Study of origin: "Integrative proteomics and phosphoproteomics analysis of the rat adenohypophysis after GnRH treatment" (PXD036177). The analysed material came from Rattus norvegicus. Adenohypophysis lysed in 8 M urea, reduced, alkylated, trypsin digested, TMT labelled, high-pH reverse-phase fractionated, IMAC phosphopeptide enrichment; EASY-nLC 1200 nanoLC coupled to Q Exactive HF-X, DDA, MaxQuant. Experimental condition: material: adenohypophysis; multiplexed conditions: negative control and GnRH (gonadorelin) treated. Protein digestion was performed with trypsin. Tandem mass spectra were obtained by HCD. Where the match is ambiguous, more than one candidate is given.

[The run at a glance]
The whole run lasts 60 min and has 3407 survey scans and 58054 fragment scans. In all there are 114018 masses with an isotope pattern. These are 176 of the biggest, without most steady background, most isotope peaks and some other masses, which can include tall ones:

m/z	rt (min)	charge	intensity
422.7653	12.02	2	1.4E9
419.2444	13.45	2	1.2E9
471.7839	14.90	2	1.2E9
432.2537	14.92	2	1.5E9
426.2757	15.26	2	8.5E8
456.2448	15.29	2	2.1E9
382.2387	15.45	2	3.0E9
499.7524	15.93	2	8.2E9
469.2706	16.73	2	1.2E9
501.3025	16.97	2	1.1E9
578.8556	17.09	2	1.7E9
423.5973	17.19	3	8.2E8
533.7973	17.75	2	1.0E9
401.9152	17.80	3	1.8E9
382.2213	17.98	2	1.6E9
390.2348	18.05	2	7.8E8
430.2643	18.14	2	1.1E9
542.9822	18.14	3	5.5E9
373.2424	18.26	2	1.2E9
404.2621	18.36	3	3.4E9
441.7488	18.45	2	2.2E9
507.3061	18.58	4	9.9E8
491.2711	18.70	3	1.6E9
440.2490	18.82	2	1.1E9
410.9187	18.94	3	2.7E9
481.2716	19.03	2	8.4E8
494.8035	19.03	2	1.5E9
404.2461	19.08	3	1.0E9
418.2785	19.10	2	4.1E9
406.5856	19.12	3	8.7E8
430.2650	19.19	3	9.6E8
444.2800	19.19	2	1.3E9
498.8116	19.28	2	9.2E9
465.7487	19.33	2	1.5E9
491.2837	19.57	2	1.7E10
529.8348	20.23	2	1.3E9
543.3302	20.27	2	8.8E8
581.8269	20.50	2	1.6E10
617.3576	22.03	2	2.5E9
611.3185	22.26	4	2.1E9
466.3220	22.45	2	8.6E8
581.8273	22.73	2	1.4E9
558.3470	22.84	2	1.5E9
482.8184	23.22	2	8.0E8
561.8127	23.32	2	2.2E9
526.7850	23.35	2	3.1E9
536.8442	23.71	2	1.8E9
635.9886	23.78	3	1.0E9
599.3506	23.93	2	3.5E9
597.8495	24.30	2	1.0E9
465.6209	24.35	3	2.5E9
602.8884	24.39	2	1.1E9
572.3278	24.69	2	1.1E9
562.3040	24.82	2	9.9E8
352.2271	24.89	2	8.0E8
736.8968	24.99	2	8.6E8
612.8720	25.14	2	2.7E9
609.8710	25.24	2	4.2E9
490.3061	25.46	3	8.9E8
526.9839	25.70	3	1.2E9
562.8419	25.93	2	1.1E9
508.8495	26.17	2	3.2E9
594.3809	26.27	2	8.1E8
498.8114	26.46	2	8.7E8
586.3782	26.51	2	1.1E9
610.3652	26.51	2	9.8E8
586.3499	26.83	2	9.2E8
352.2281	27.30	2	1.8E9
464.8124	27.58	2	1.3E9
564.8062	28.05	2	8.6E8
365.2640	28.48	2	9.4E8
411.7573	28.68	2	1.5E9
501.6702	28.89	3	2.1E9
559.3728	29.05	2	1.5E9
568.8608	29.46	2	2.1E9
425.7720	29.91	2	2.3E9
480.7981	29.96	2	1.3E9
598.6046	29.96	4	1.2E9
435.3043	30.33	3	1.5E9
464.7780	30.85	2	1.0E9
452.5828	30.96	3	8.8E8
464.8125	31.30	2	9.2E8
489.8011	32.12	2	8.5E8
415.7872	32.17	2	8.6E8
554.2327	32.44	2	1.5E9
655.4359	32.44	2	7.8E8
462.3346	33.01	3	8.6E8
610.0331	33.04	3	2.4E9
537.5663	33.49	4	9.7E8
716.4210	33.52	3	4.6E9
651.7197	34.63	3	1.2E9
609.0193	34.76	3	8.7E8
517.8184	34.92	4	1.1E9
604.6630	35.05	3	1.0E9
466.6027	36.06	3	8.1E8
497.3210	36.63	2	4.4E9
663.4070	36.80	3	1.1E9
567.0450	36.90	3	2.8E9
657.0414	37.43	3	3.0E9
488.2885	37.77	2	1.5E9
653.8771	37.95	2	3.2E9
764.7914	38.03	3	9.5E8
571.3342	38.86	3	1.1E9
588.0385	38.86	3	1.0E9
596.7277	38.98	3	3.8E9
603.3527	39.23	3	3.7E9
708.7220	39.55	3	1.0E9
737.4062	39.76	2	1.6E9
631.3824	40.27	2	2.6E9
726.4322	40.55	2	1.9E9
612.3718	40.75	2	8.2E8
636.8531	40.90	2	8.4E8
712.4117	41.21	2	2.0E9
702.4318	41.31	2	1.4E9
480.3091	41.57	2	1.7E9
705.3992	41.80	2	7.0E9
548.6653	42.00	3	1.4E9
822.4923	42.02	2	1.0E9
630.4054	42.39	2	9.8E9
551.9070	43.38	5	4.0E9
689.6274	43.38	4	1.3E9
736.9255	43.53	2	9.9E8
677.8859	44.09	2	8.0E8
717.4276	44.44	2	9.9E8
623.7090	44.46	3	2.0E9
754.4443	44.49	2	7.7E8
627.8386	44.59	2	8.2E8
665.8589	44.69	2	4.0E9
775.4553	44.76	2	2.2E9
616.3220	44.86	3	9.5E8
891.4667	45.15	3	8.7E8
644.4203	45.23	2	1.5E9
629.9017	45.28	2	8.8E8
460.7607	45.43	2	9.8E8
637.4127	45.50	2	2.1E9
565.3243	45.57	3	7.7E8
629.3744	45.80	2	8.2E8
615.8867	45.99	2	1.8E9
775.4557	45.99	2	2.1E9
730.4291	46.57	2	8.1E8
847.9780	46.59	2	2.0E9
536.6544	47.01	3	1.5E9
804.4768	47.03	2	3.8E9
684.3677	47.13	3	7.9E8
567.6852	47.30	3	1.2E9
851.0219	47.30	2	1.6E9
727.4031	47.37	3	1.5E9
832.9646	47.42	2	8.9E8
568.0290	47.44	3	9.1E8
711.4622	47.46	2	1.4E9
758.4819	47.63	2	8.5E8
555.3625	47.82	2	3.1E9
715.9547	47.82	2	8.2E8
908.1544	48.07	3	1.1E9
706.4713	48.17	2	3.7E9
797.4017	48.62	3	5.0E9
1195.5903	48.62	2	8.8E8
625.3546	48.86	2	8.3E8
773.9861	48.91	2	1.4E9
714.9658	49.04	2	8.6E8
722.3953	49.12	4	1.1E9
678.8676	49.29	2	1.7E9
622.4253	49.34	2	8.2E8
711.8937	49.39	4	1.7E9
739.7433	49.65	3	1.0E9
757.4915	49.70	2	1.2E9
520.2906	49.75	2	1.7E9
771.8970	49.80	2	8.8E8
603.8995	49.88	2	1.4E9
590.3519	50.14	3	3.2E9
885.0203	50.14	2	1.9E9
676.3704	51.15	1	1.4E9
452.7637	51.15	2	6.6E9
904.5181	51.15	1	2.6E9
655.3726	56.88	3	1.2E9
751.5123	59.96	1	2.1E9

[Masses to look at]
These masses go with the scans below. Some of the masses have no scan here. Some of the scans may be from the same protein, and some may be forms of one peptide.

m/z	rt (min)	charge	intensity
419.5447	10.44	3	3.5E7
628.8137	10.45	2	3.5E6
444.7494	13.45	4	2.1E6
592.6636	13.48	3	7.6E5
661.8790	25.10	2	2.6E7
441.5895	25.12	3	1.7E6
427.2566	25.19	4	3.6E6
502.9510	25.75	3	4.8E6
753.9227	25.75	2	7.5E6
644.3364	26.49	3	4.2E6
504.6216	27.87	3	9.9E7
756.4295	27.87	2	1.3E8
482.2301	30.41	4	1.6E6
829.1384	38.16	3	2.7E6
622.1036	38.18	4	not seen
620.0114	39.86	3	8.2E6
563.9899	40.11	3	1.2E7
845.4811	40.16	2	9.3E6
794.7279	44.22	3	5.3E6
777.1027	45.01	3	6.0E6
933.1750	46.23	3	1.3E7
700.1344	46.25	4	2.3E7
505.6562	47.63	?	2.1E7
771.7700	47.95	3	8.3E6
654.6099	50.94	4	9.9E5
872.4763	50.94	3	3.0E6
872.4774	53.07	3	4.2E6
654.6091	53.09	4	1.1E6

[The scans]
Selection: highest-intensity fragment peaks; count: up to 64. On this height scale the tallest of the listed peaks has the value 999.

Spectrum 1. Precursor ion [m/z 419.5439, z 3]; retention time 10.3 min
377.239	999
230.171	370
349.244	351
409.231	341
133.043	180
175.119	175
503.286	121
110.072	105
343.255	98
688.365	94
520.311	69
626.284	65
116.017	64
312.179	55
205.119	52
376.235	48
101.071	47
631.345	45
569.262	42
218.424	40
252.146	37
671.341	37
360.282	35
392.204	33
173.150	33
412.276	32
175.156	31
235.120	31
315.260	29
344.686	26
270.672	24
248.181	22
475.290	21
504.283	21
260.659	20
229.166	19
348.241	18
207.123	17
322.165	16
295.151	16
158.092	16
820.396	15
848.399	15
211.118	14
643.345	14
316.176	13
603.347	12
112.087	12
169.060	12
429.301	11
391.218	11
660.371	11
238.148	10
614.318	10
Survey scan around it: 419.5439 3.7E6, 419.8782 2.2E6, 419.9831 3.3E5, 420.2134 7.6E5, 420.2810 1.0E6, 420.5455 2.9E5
Interpreted peaks:
imm Q 101.071
imm H 110.072
imm R-NH3 112.087
imm C(cam) 133.043
y1-NH3 158.092
y1 175.119
y3++ 205.119
cleaved tag 230.171
y2-NH3 295.151
y2 312.179
a1 315.260
b1 343.255
y3-H2O 391.218
y3-NH3 392.204
y3 409.231
a2 475.290
b2 503.286
y4 569.262
a3 603.347
b3-NH3 614.318
y5 626.284
b3 631.345
a4 660.371
b4-NH3 671.341
b4 688.365
b5 848.399
Ranked matches:
  (tmt)-IC(cam)QGC(cam)PHR (99%)
From: ubiquitinyl hydrolase 1 (Usp9x, A0A0G2K2C7)

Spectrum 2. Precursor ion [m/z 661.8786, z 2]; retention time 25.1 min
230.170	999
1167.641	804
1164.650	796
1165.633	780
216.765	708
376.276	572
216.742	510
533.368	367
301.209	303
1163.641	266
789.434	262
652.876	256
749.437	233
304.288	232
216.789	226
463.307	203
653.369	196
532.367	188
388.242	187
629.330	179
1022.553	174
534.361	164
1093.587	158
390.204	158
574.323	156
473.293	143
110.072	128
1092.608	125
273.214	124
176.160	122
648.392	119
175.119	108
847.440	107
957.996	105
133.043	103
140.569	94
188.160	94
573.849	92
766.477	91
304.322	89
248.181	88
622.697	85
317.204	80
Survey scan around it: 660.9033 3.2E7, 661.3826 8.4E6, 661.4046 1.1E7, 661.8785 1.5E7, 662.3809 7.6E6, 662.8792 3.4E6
Interpreted peaks:
cleaved tag 230.170
a1 273.214
b1 301.209
y1 376.276
b2 388.242
y2 463.307
b3 574.323
y4 648.392
p-H2O++ 652.876
p-NH3++ 653.369
y5 749.437
y7 1022.553
Ranked matches:
  (tmt)-ASWTNASK(tmt) (99%)
From: ubiquitinyl hydrolase 1 (Usp9x, A0A0G2K2C7)

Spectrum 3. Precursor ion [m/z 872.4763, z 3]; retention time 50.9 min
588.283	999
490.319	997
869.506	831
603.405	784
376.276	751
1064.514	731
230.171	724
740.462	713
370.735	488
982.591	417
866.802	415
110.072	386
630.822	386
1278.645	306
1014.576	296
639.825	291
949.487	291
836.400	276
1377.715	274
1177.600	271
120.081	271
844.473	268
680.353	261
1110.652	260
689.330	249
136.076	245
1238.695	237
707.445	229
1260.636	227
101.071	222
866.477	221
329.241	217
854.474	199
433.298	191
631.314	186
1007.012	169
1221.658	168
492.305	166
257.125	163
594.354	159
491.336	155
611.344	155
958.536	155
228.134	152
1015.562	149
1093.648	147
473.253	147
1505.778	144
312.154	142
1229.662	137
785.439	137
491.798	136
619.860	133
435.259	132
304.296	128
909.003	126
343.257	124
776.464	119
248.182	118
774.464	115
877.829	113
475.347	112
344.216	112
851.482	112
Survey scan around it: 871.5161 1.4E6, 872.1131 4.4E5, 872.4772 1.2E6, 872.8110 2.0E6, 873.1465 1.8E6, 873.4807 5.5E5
Interpreted peaks:
imm Q 101.071
imm H 110.072
imm F 120.081
internal VQ 228.134
cleaved tag 230.171
internal QQ 257.125
b1 344.216
y4++ 370.735
y1 376.276
y5++ 435.259
b2 473.253
y2 490.319
y6++ 491.798
y6++ iso1 492.305
b3 588.283
y3 603.405
y8-NH3++ 611.344
y8++ 619.860
b4 689.330
y4 740.462
y11++ 776.464
b5 836.400
p-H2O+++ 866.477
p-NH3+++ 866.802
y5 869.506
b6 949.487
y6 982.591
b15++ 1007.012
y15++ 1014.576
b7 1064.514
y7 1110.652
b8 1177.600
y8 1238.695
b9-H2O 1260.636
b9 1278.645
b10 1377.715
b11 1505.778
Ranked matches:
  (tmt)-NEN(deam)TFLDLTVQQIEHLNK(tmt) (98%)
From: UTP--glucose-1-phosphate uridylyltransferase (Ugp2, A0A9K3Y8H8)

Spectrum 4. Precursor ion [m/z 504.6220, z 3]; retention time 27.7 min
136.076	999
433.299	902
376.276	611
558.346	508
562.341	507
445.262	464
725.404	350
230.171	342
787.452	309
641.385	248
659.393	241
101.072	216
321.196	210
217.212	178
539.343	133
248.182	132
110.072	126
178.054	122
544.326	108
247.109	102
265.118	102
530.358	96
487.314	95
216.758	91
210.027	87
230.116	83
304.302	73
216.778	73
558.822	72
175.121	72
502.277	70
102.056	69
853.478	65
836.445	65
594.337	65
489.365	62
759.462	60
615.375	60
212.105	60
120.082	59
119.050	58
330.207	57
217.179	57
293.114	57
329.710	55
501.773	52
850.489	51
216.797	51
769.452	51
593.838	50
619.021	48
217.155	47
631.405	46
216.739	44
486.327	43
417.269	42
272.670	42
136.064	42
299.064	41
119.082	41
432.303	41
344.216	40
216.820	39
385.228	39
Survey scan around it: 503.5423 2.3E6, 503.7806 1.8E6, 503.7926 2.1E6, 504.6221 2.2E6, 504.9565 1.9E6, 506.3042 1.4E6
Interpreted peaks:
imm Q 101.072
imm E 102.056
imm Y 136.076
internal TQ-H2O 212.105
y2++ 217.155
internal TQ 230.116
cleaved tag 230.171
internal YE-CO 265.118
y3-H2O++ 272.670
internal YE 293.114
b2 344.216
y1 376.276
a3 417.269
y2 433.299
b3 445.262
y3-H2O 544.326
b4 558.346
y3 562.341
b5-H2O 641.385
b5 659.393
y4 725.404
a6 759.462
b6 787.452
y5-NH3 836.445
Ranked matches:
  (tmt)-GGTLTQYEGK(tmt) (99%)
From: UTP--glucose-1-phosphate uridylyltransferase (Ugp2, A0A9K3Y8H8)

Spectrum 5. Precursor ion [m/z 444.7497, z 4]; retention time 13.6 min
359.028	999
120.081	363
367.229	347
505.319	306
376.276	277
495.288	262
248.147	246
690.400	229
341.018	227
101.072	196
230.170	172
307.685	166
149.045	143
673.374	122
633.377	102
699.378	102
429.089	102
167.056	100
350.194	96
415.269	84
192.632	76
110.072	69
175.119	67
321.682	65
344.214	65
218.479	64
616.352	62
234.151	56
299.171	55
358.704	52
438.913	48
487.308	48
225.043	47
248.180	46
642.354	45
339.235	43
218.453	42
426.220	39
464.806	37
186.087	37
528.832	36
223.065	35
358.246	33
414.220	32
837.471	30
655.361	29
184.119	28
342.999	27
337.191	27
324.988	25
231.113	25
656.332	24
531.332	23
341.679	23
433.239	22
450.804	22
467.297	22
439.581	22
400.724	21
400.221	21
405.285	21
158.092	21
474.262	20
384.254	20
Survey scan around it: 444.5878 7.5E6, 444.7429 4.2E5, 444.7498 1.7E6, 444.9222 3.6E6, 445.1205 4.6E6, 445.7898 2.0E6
Interpreted peaks:
imm Q 101.072
imm H 110.072
imm F 120.081
y1-NH3 158.092
y1 175.119
cleaved tag 230.170
b2++ 358.246
b3++ 415.269
y3 426.220
b4++ 464.806
b5++ 528.832
y5-CH4SO 656.332
Ranked matches:
  (tmt)-K(tmt)QNVQFM(ox)HNR (90%)
From: ubiquitinyl hydrolase 1 (Usp9x, A0A0G2K2C7)
Probably co-isolated: (tmt)-HQFGQEK(tmt), charge 3, m/z 444.59; its peaks: y1 376.276, b2 495.288, y2 505.319, y3 633.377, b3 642.354, y4 690.400, b4 699.378, y5 837.471

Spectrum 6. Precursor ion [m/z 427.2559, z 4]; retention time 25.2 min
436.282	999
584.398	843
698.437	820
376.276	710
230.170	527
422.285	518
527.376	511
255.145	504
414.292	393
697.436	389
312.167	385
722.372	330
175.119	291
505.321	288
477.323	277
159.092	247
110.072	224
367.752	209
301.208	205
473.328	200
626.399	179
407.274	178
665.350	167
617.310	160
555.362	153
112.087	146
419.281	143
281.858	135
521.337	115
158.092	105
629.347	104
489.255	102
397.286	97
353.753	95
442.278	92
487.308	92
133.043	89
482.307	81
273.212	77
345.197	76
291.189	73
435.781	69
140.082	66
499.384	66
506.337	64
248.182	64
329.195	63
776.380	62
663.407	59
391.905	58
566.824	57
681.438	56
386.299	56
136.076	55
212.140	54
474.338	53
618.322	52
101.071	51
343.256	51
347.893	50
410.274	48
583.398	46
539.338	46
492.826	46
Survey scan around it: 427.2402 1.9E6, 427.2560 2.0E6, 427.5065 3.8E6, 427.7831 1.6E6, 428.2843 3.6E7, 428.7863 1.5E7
Interpreted peaks:
imm H 110.072
imm C(cam) 133.043
cleaved tag 230.170
b3+++ 291.189
b5+++ 347.893
b2++ 367.752
y1 376.276
b3++ 436.282
y2-H2O 487.308
b4++ 492.826
y2 505.321
b5++ 521.337
y3 665.350
y4 722.372
Ranked matches:
  (tmt)-K(tmt)FHIGC(cam)EK(tmt) (99%)
From: ubiquitinyl hydrolase 1 (Usp9x, A0A0G2K2C7)

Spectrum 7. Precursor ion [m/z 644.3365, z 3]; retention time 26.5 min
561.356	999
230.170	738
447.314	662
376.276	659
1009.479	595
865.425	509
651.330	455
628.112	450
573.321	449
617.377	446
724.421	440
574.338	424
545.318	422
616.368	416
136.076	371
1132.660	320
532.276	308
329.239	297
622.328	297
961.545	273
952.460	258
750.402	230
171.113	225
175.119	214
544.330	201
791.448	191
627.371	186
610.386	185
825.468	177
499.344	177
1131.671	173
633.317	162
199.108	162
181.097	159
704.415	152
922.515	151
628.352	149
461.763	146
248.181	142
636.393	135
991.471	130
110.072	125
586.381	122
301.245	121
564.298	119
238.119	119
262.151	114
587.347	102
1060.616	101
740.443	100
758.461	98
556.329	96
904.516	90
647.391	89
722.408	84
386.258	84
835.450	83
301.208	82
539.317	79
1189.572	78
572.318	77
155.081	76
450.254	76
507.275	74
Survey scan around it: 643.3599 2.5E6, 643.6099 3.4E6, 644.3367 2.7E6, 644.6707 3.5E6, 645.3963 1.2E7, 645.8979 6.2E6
Interpreted peaks:
imm Y 136.076
internal GP 155.081
internal PT-CO 171.113
internal PT-H2O 181.097
internal PT 199.108
cleaved tag 230.170
y1 376.276
y2 447.314
b2 450.254
y6++ 461.763
b3 507.275
y3-NH3 544.330
y3 561.356
b4 564.298
b5-H2O 633.317
b5 651.330
a6 722.408
y4 724.421
b6 750.402
y5 825.468
b7 865.425
y6-H2O 904.516
y6 922.515
b8 952.460
b9-H2O 991.471
b9 1009.479
b11-H2O 1189.572
Ranked matches:
  (tmt)-GYGGSVDSGPTYNAK(tmt) (99%)
From: ADAM metallopeptidase domain 9 (Adam9, A0ABK0LPS1)

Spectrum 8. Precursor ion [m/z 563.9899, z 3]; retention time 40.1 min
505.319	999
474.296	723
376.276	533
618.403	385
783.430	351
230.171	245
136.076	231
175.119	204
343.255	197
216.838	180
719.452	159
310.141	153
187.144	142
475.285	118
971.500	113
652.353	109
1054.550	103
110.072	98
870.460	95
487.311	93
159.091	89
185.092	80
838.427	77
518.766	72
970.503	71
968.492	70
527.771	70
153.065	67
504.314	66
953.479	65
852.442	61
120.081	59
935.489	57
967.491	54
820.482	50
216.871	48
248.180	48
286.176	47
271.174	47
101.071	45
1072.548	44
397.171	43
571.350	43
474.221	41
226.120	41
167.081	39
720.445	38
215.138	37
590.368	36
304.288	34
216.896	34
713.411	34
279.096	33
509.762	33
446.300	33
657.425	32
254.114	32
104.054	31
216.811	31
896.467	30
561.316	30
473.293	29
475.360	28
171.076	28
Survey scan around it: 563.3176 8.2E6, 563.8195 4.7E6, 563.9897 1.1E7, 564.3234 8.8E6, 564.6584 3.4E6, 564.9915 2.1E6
Interpreted peaks:
imm M 104.054
internal TI-CO 187.144
internal TI 215.138
cleaved tag 230.171
internal PPD 310.141
b1 343.255
y1 376.276
internal PPDS 397.171
a2 446.300
b2 474.296
y2-H2O 487.311
y2 505.319
b3 571.350
y3 618.403
y4 719.452
b5 783.430
b6-H2O 852.442
b6 870.460
b7 971.500
b8-H2O 1054.550
b8 1072.548
Ranked matches:
  (tmt)-LMPPDSTTIEK(tmt) (99%)
From: ubiquitinyl hydrolase 1 (Usp9x, A0A0G2K2C7)

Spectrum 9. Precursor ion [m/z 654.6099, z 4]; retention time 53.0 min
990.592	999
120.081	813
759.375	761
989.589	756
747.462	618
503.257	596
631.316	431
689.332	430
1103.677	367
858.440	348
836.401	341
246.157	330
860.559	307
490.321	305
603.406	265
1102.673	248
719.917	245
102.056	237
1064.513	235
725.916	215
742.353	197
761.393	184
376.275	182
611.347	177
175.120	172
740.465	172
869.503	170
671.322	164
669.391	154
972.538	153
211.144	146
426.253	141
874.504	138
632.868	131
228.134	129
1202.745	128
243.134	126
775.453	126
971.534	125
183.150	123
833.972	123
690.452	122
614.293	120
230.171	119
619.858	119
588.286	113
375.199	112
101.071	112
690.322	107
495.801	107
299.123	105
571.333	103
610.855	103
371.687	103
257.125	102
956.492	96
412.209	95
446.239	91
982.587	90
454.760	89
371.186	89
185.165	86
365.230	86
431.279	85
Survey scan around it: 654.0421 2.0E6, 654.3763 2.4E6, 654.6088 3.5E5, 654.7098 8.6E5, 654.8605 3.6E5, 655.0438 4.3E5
The same neutral mass as scan 3, at another charge, but 2 min later. A modification may sit on another residue here, which would move the fragments between the two sites. Shared peaks include scan 3's b7, y1, y2, y3, y4, y5, y6 and y8++.
Interpreted peaks:
imm Q 101.071
imm E 102.056
imm F 120.081
cleaved tag 230.171
y1 376.275
y5-H2O++ 426.253
y2 490.321
b3 588.286
y3 603.406
y8-H2O++ 610.855
y8-NH3++ 611.347
y8++ 619.858
y9++ 669.391
b4-H2O 671.322
b4 689.332
y10++ 719.917
y4 740.465
y12++ 833.972
b5 836.401
y5 869.503
y6 982.587
b7 1064.513
Ranked matches:
  (tmt)-N(deam)ENTFLDLTVQQIEHLNK(tmt) (55%)
  (tmt)-NEN(deam)TFLDLTVQQIEHLNK(tmt) (45%)
These differ only in where the modification sits.
From: UTP--glucose-1-phosphate uridylyltransferase (Ugp2, A0A9K3Y8H8)

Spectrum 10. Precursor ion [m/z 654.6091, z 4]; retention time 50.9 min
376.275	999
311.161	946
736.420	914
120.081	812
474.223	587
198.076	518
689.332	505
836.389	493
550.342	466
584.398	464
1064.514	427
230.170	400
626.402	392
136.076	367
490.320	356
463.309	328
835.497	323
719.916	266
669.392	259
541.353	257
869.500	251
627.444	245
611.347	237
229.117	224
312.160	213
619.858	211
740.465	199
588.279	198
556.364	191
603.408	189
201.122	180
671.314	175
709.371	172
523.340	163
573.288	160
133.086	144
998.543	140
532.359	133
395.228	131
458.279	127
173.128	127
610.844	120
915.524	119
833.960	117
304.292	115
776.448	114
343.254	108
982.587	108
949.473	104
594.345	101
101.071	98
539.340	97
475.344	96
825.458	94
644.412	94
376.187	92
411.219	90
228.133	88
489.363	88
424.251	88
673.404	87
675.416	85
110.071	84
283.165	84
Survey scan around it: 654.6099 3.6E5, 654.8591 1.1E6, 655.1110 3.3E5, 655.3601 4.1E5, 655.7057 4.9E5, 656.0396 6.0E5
The same neutral mass as scan 3, in a different charge state and at about the same time. Shared peaks include scan 3's y1, y2, y3, y4, y5, y6, y8++ and y11++.
Interpreted peaks:
imm Q 101.071
imm H 110.071
imm F 120.081
cleaved tag 230.170
internal FLD 376.187
y1 376.275
y2 490.320
b3 588.279
y3 603.408
y8-H2O++ 610.844
y8-NH3++ 611.347
y8++ 619.858
y9++ 669.392
b4-H2O 671.314
b4 689.332
y10++ 719.916
y4 740.465
y11++ 776.448
y12-NH3++ 825.458
y12++ 833.960
b5 836.389
y5 869.500
b6 949.473
y6 982.587
b7 1064.514
Ranked matches:
  (tmt)-NEN(deam)TFLDLTVQQIEHLNK(tmt) (50%)
  (tmt)-N(deam)ENTFLDLTVQQIEHLNK(tmt) (45%)
These differ only in where the modification sits.
From: UTP--glucose-1-phosphate uridylyltransferase (Ugp2, A0A9K3Y8H8)

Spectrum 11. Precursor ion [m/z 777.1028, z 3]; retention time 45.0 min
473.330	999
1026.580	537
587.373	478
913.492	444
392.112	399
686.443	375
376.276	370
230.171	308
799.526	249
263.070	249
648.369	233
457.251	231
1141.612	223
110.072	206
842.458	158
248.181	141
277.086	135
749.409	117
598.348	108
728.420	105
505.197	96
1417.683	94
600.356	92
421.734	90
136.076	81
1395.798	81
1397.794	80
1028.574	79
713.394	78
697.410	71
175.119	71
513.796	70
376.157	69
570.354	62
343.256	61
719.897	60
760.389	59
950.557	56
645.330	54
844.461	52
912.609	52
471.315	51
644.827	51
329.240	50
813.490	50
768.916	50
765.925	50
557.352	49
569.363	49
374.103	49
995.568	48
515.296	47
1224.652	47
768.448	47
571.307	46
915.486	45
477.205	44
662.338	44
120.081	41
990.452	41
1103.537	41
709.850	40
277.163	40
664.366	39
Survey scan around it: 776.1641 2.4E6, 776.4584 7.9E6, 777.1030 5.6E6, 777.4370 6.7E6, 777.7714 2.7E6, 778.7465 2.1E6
Interpreted peaks:
cleaved tag 230.171
internal DM(ox) 263.070
internal M(ox)E 277.086
b1 343.256
internal DM(ox)E-H2O 374.103
internal IDM(ox) 376.157
y1 376.276
internal DM(ox)E 392.112
b2 471.315
y2 473.330
internal IDM(ox)E 505.197
y3-H2O 569.363
y3 587.373
b3 600.356
y4 686.443
b4 728.420
y5 799.526
b5 842.458
y6 912.609
b6 913.492
b7 1026.580
b8 1141.612
b9-CH4SO 1224.652
b10 1417.683
Ranked matches:
  (tmt)-LQEQNAIDM(ox)EIIVNPK(tmt) (99%)
From: UTP--glucose-1-phosphate uridylyltransferase (Ugp2, A0A9K3Y8H8)

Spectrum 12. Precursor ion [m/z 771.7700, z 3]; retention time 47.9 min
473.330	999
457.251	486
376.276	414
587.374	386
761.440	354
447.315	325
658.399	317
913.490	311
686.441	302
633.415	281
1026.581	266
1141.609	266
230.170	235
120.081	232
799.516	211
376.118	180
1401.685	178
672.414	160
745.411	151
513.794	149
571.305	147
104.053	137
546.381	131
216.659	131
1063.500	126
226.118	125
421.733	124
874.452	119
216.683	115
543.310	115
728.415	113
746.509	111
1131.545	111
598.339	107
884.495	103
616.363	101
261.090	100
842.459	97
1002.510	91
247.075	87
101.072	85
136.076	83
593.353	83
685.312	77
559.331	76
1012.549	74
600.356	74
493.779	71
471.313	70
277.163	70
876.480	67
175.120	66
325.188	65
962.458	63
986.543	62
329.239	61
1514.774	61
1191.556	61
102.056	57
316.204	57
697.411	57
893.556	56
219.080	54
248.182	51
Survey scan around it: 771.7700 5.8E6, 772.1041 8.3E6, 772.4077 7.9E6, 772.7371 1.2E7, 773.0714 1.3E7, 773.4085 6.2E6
Against scan 11, the neutral mass is about 16.00 Da lighter. Recurring here: scan 11's b5, b6, b7, b8, y1, y2, y3 and y4. Moved by the same mass: scan 11's b10 to 1401.685.
Interpreted peaks:
imm Q 101.072
imm E 102.056
imm M 104.053
cleaved tag 230.170
internal DME 376.118
y1 376.276
b2 471.313
y2 473.330
y3 587.374
b3 600.356
y4 686.441
b4 728.415
b5 842.459
b6 913.490
b7 1026.581
b8 1141.609
b10 1401.685
b11 1514.774
Ranked matches:
  (tmt)-LQEQNAIDMEIIVNPK(tmt) (99%)
From: UTP--glucose-1-phosphate uridylyltransferase (Ugp2, A0A9K3Y8H8)
Probably co-isolated: (tmt)-VITDPEQLQTC(cam)NVDWLR, charge 3, m/z 772.74; its peaks: y1 175.120, b4 658.399, b6 884.495, y7 962.458, b7 1012.549, y8 1063.500, y9 1191.556

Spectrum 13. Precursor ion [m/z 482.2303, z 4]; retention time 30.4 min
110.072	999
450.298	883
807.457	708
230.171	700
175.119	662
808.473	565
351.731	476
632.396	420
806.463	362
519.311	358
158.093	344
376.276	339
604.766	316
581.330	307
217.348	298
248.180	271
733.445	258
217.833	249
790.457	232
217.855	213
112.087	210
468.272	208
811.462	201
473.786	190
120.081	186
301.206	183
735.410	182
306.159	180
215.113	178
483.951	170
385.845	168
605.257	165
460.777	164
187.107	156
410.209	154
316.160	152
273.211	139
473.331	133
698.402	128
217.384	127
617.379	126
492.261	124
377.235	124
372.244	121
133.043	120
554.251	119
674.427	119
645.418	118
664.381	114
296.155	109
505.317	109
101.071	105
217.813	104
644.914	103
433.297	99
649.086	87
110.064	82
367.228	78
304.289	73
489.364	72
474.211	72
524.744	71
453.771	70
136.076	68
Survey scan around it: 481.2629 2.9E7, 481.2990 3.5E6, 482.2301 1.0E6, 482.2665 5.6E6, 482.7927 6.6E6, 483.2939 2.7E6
Interpreted peaks:
imm H 110.072
imm R-NH3 112.087
imm F 120.081
imm C(cam) 133.043
y1-NH3 158.093
y1 175.119
cleaved tag 230.171
y4++ 296.155
y2 306.159
b1 377.235
y6++ 410.209
y8++ 524.744
b7++ 554.251
b3 581.330
y9++ 604.766
Ranked matches:
  (tmt)-FFGHC(cam)NDLDREMR (99%)
From: COX assembly mitochondrial protein (Cmc2, A0A8I6A307)

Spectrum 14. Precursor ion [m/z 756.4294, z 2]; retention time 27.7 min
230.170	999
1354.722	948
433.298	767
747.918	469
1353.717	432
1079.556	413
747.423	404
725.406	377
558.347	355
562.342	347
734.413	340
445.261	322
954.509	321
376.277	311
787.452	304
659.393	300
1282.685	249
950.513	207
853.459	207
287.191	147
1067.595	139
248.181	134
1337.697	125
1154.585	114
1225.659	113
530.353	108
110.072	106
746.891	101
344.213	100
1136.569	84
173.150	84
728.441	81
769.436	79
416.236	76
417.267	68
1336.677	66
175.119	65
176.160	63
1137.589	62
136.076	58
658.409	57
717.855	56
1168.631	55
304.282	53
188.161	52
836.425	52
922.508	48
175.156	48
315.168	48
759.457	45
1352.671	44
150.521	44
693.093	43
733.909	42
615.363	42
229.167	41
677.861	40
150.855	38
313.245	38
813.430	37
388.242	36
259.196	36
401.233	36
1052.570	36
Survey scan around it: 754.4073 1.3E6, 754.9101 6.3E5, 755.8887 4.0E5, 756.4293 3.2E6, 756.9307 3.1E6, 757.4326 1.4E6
The same neutral mass as scan 4, in a different charge state and at about the same time. Shared peaks include that scan's b3, b4, b5, b6, y1, y2, y3 and y4.
Interpreted peaks:
imm Y 136.076
cleaved tag 230.170
a1 259.196
b1 287.191
b2 344.213
y1 376.277
a3 417.267
y2 433.298
b3 445.261
a4 530.353
b4 558.347
y3 562.342
b5 659.393
y4 725.406
p-H2O++ 747.423
p-NH3++ 747.918
a6 759.457
b6-H2O 769.436
b6 787.452
y5-NH3 836.425
y5 853.459
b7 950.513
y6 954.509
y7 1067.595
b8 1079.556
b9 1136.569
y8 1168.631
y9 1225.659
Ranked matches:
  (tmt)-GGTLTQYEGK(tmt) (99%)
From: UTP--glucose-1-phosphate uridylyltransferase (Ugp2, A0A9K3Y8H8)

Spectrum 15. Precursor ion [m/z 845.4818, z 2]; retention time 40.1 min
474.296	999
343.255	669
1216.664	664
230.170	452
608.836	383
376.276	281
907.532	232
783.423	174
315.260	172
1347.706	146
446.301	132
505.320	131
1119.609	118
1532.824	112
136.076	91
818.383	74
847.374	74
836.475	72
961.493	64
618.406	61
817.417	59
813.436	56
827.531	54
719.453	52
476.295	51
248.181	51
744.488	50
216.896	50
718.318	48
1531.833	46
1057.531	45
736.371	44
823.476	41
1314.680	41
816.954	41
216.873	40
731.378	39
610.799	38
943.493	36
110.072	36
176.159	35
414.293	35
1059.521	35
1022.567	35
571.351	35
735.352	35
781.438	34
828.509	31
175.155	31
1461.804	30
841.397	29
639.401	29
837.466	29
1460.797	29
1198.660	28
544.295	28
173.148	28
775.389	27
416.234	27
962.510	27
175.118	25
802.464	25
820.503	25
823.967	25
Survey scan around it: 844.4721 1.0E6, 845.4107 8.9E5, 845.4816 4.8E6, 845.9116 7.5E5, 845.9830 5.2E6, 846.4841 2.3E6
Same neutral mass as scan 8, at another charge and at about the same time. Recurring here: scan 8's b1, b2, b3, b5, y1, y2, y3 and y4.
Interpreted peaks:
cleaved tag 230.170
a1 315.260
b1 343.255
y1 376.276
a2 446.301
b2 474.296
y2 505.320
b3 571.351
y9++ 608.836
y3 618.406
y4 719.453
b5 783.423
y5 820.503
p-H2O++ 836.475
y6 907.532
y7 1022.567
y8 1119.609
y9-H2O 1198.660
y9 1216.664
b10 1314.680
y10 1347.706
Ranked matches:
  (tmt)-LMPPDSTTIEK(tmt) (99%)
From: ubiquitinyl hydrolase 1 (Usp9x, A0A0G2K2C7)

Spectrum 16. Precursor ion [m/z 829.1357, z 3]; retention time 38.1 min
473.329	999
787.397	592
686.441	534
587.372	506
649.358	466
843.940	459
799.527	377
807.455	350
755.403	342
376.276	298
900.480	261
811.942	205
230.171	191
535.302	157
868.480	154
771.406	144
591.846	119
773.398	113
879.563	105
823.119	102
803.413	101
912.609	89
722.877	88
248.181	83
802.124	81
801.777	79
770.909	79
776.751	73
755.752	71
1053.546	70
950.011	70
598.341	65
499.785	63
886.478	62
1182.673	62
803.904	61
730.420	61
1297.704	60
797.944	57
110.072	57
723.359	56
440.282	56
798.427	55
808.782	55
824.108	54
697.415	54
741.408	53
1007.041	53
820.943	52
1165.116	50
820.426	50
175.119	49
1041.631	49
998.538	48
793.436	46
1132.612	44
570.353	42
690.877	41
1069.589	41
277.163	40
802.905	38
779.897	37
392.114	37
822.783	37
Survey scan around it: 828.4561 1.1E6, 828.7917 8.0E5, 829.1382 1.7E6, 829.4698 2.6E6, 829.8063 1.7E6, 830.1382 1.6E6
Compared with scan 11, the neutral mass is about 156.10 Da heavier. Shared peaks include that scan's y1, y2, y3, y4, y5 and y6. Shifted by that mass: that scan's b6 to 1069.589 (b7 here), b7 to 1182.673 (b8 here), b8 to 1297.704 (b9 here).
Interpreted peaks:
cleaved tag 230.171
y1 376.276
internal DM(ox)E 392.114
y2 473.329
b6++ 499.785
b7++ 535.302
y3 587.372
b8++ 591.846
b9++ 649.358
y4 686.441
b10++ 722.877
b11++ 787.397
y5 799.527
b12++ 843.940
b13++ 900.480
y6 912.609
b14++ 950.011
b15++ 1007.041
b7 1069.589
b8 1182.673
b9 1297.704
Ranked matches:
  (tmt)-RLQEQNAIDM(ox)EIIVNPK(tmt) (99%)
From: UTP--glucose-1-phosphate uridylyltransferase (Ugp2, A0A9K3Y8H8)

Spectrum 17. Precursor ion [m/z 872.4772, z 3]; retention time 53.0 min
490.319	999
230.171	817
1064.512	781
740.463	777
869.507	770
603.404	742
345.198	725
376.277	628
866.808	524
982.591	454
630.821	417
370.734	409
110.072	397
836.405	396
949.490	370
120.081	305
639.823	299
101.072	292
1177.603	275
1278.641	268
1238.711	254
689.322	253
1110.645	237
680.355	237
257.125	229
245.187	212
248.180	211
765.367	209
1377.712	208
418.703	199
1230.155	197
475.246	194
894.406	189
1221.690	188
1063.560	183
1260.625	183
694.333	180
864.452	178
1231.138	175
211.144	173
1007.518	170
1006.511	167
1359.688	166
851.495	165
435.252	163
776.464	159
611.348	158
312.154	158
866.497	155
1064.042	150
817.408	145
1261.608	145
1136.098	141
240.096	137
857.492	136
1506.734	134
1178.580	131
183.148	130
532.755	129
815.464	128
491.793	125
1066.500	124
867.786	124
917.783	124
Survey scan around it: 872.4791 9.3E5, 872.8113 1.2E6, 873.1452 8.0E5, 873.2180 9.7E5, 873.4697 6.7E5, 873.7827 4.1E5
The same precursor as scan 3, but 2 min later. A modification may sit on another residue here, which would move the fragments between the two sites. Recurring here: scan 3's y4++, y5, y5++, y6, y6++, y7, y8 and y11++.
Interpreted peaks:
imm Q 101.072
imm H 110.072
imm F 120.081
cleaved tag 230.171
internal QQ 257.125
b1 345.198
y4++ 370.734
y1 376.277
y5++ 435.252
y2 490.319
y6++ 491.793
y3 603.404
y8-NH3++ 611.348
b4 689.322
y4 740.463
y11++ 776.464
b5 836.405
y5-H2O 851.495
p-NH3+++ 866.808
y5 869.507
b6 949.490
y6 982.591
b16++ 1063.560
b7 1064.512
y7 1110.645
y17++ 1136.098
b8 1177.603
y8-NH3 1221.690
y8 1238.711
b9-H2O 1260.625
b9-NH3 1261.608
b9 1278.641
b10-H2O 1359.688
b10 1377.712
Ranked matches:
  (tmt)-N(deam)ENTFLDLTVQQIEHLNK(tmt) (98%)
From: UTP--glucose-1-phosphate uridylyltransferase (Ugp2, A0A9K3Y8H8)

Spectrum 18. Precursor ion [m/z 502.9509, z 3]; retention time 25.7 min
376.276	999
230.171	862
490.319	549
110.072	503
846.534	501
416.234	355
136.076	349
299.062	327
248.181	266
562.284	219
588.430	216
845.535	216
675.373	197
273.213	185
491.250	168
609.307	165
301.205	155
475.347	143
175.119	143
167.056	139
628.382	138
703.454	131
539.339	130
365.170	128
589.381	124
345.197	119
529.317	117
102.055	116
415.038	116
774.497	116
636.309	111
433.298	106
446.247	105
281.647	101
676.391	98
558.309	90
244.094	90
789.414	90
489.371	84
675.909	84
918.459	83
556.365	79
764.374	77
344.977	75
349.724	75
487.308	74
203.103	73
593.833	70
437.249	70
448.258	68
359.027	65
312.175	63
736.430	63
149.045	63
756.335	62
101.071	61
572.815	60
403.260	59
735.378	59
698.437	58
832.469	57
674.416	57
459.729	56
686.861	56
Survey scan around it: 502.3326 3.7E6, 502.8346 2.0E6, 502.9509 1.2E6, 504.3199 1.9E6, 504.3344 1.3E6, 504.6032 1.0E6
Interpreted peaks:
imm E 102.055
cleaved tag 230.171
y1 376.276
y2 490.319
b2 491.250
b3 562.284
y3 589.381
b4 675.373
b5 789.414
y5 832.469
b6 918.459
Ranked matches:
  (tmt)-M(ox)NALNEVNK(tmt) (99%)
From: ubiquitinyl hydrolase 1 (Usp9x, A0A0G2K2C7)

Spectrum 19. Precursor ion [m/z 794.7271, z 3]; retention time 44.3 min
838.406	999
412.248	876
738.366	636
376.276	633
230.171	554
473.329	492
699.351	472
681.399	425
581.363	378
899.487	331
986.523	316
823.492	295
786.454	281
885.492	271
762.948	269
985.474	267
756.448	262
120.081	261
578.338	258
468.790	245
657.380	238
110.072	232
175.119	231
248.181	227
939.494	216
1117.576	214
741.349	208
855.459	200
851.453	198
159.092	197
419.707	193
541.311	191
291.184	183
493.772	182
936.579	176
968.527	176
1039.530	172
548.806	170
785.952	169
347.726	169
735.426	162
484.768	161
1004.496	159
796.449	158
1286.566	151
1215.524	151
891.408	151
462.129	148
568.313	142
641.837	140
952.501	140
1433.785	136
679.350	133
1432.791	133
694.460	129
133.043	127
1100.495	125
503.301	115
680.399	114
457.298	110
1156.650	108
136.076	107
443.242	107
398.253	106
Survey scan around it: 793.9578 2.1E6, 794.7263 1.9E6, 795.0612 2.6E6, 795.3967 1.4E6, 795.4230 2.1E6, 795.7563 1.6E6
Interpreted peaks:
imm H 110.072
imm F 120.081
imm C(cam) 133.043
imm Y 136.076
y1 175.119
cleaved tag 230.171
b3++ 291.184
b4++ 347.726
b5++ 412.248
y8++ 419.707
internal C(cam)ADD 462.129
b6++ 468.790
b7++ 548.806
b3 581.363
b9++ 641.837
b10++ 699.351
y7 741.349
b5 823.492
y8 838.406
b6 936.579
y9 985.474
y10 1100.495
y11 1215.524
y12 1286.566
Ranked matches:
  (tmt)-LTHLEIC(cam)ADDFPGSSATYR (99%)
From: tRNA N(3)-cytidine methyltransferase (Mettl2, A6HJX3)

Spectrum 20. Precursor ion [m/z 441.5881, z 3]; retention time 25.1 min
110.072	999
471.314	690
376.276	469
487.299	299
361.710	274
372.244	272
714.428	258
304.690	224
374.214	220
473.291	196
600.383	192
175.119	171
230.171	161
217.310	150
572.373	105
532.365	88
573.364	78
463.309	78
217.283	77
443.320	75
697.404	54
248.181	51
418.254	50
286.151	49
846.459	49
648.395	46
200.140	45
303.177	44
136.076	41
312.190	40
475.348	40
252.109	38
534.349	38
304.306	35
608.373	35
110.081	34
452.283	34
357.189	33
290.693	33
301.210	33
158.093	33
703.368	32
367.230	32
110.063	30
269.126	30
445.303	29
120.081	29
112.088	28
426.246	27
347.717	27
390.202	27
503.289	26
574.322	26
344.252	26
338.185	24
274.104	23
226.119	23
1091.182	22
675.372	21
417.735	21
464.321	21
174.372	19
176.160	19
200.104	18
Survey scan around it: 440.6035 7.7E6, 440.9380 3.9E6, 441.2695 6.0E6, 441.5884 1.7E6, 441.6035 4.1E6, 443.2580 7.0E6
The same neutral mass as scan 2, at another charge and at about the same time. The peaks in common include that scan's b1, b3, y1, y2 and y4.
Interpreted peaks:
cleaved tag 230.171
b1 301.210
y1 376.276
y2-H2O 445.303
y2 463.309
y3 534.349
b3 574.322
y4 648.395
b4 675.372
Ranked matches:
  (tmt)-ASWTNASK(tmt) (90%)
From: ubiquitinyl hydrolase 1 (Usp9x, A0A0G2K2C7)

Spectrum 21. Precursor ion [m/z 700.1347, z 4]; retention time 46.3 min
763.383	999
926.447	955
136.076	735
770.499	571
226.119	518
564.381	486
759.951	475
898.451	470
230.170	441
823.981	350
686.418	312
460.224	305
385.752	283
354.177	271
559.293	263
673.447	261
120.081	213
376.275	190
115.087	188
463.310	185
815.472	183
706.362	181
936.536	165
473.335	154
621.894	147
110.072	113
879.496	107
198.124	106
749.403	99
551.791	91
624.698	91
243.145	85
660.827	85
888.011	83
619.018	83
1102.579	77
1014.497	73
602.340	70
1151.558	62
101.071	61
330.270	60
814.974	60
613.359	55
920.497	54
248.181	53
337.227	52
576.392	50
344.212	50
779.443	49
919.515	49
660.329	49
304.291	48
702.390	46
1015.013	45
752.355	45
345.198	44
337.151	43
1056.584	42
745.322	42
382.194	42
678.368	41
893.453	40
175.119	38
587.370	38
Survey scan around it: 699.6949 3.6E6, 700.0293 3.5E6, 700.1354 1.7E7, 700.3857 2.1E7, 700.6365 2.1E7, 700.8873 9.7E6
Interpreted peaks:
imm Q 101.071
imm F 120.081
imm Y 136.076
internal PQ-CO 198.124
internal PQ 226.119
cleaved tag 230.170
y4++ 337.227
b1 345.198
internal PQQ 354.177
y1 376.275
y5++ 385.752
b2 460.224
y2 463.310
b3 559.293
y6++ 564.381
y3 576.392
y7++ 621.894
y12+++ 624.698
y4 673.447
a4 678.368
y8++ 686.418
b4 706.362
internal PQQFED 745.322
internal FEDK(tmt) 749.403
y9++ 759.951
b5 763.383
y5 770.499
y10-H2O++ 814.974
y10-NH3++ 815.472
y10++ 823.981
y11-NH3++ 879.496
y11++ 888.011
a6 898.451
b6 926.447
y12++ 936.536
b8 1151.558
Ranked matches:
  (tmt)-DDVFGYPQQFEDK(tmt)PPLSK(tmt) (99%)
From: ubiquitinyl hydrolase 1 (Usp9x, A0A0G2K2C7)

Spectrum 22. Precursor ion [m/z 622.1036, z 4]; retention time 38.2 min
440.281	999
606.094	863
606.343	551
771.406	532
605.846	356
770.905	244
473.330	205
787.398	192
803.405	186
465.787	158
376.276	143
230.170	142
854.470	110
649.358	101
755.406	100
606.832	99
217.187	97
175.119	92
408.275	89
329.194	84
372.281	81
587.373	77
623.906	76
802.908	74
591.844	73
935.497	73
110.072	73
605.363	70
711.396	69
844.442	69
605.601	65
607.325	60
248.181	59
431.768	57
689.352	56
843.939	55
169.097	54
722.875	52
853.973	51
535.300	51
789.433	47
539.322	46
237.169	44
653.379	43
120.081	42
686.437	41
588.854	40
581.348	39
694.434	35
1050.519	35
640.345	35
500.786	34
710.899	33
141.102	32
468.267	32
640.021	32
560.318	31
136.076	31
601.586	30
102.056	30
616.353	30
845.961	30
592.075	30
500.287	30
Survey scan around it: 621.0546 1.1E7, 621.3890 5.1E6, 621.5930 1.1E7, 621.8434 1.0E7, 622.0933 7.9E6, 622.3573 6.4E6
The same neutral mass as scan 16, at another charge and at about the same time. The peaks in common include that scan's b9++, b10++, b11++, b12++, y1, y2, y3 and y4.
Interpreted peaks:
imm E 102.056
cleaved tag 230.170
y2++ 237.169
y1 376.276
y2 473.330
b7++ 535.300
y3 587.373
b8++ 591.844
b9++ 649.358
y4 686.437
b10++ 722.875
b11++ 787.398
b12++ 843.939
b12++ iso1 844.442
Ranked matches:
  (tmt)-RLQEQNAIDM(ox)EIIVNPK(tmt) (90%)
From: UTP--glucose-1-phosphate uridylyltransferase (Ugp2, A0A9K3Y8H8)

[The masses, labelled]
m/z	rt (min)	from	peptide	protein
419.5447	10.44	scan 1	(tmt)-IC(cam)QGC(cam)PHR	Usp9x
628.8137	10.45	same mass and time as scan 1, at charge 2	(tmt)-IC(cam)QGC(cam)PHR	Usp9x
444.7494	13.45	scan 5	(tmt)-K(tmt)QNVQFM(ox)HNR	Usp9x
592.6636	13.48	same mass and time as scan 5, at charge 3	(tmt)-K(tmt)QNVQFM(ox)HNR	Usp9x
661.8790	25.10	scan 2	(tmt)-ASWTNASK(tmt)	Usp9x
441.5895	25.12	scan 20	(tmt)-ASWTNASK(tmt)	Usp9x
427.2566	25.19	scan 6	(tmt)-K(tmt)FHIGC(cam)EK(tmt)	Usp9x
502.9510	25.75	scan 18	(tmt)-M(ox)NALNEVNK(tmt)	Usp9x
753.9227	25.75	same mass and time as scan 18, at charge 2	(tmt)-M(ox)NALNEVNK(tmt)	Usp9x
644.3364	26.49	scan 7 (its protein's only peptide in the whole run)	(tmt)-GYGGSVDSGPTYNAK(tmt)	Adam9 (rests on one peptide)
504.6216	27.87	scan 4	(tmt)-GGTLTQYEGK(tmt)	Ugp2
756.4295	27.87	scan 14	(tmt)-GGTLTQYEGK(tmt)	Ugp2
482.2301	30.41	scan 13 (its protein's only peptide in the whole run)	(tmt)-FFGHC(cam)NDLDREMR	Cmc2 (rests on one peptide)
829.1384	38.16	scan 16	(tmt)-RLQEQNAIDM(ox)EIIVNPK(tmt)	Ugp2
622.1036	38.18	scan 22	(tmt)-RLQEQNAIDM(ox)EIIVNPK(tmt)	Ugp2
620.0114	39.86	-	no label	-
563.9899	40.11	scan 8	(tmt)-LMPPDSTTIEK(tmt)	Usp9x
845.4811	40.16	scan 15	(tmt)-LMPPDSTTIEK(tmt)	Usp9x
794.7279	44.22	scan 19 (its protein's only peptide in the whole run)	(tmt)-LTHLEIC(cam)ADDFPGSSATYR	Mettl2 (rests on one peptide)
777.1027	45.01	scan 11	(tmt)-LQEQNAIDM(ox)EIIVNPK(tmt)	Ugp2
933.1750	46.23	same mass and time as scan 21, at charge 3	(tmt)-DDVFGYPQQFEDK(tmt)PPLSK(tmt)	Usp9x
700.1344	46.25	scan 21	(tmt)-DDVFGYPQQFEDK(tmt)PPLSK(tmt)	Usp9x
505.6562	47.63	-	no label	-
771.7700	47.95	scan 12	(tmt)-LQEQNAIDMEIIVNPK(tmt)	Ugp2
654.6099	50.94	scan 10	(tmt)-NEN(deam)TFLDLTVQQIEHLNK(tmt) (site uncertain)	Ugp2
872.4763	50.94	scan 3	(tmt)-NEN(deam)TFLDLTVQQIEHLNK(tmt)	Ugp2
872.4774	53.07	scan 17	(tmt)-N(deam)ENTFLDLTVQQIEHLNK(tmt)	Ugp2
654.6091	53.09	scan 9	(tmt)-N(deam)ENTFLDLTVQQIEHLNK(tmt) (site uncertain)	Ugp2

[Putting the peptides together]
- Scans 1, 2, 5, 6, 8, 15, 18, 20 and 21: 7 peptides of ubiquitinyl hydrolase 1 (Usp9x, A0A0G2K2C7). These scans cover residues 352-360, 474-481, 1051-1061, 1451-1458, 1620-1637, 1728-1735 and 1998-2007 of its 2559 residues.
- Scans 3, 4, 9, 10, 11, 12, 14, 16, 17 and 22: 4 peptides of UTP--glucose-1-phosphate uridylyltransferase (Ugp2, A0A9K3Y8H8). These scans cover residues 134-151, 292-301 and 341-357 of its 508 residues.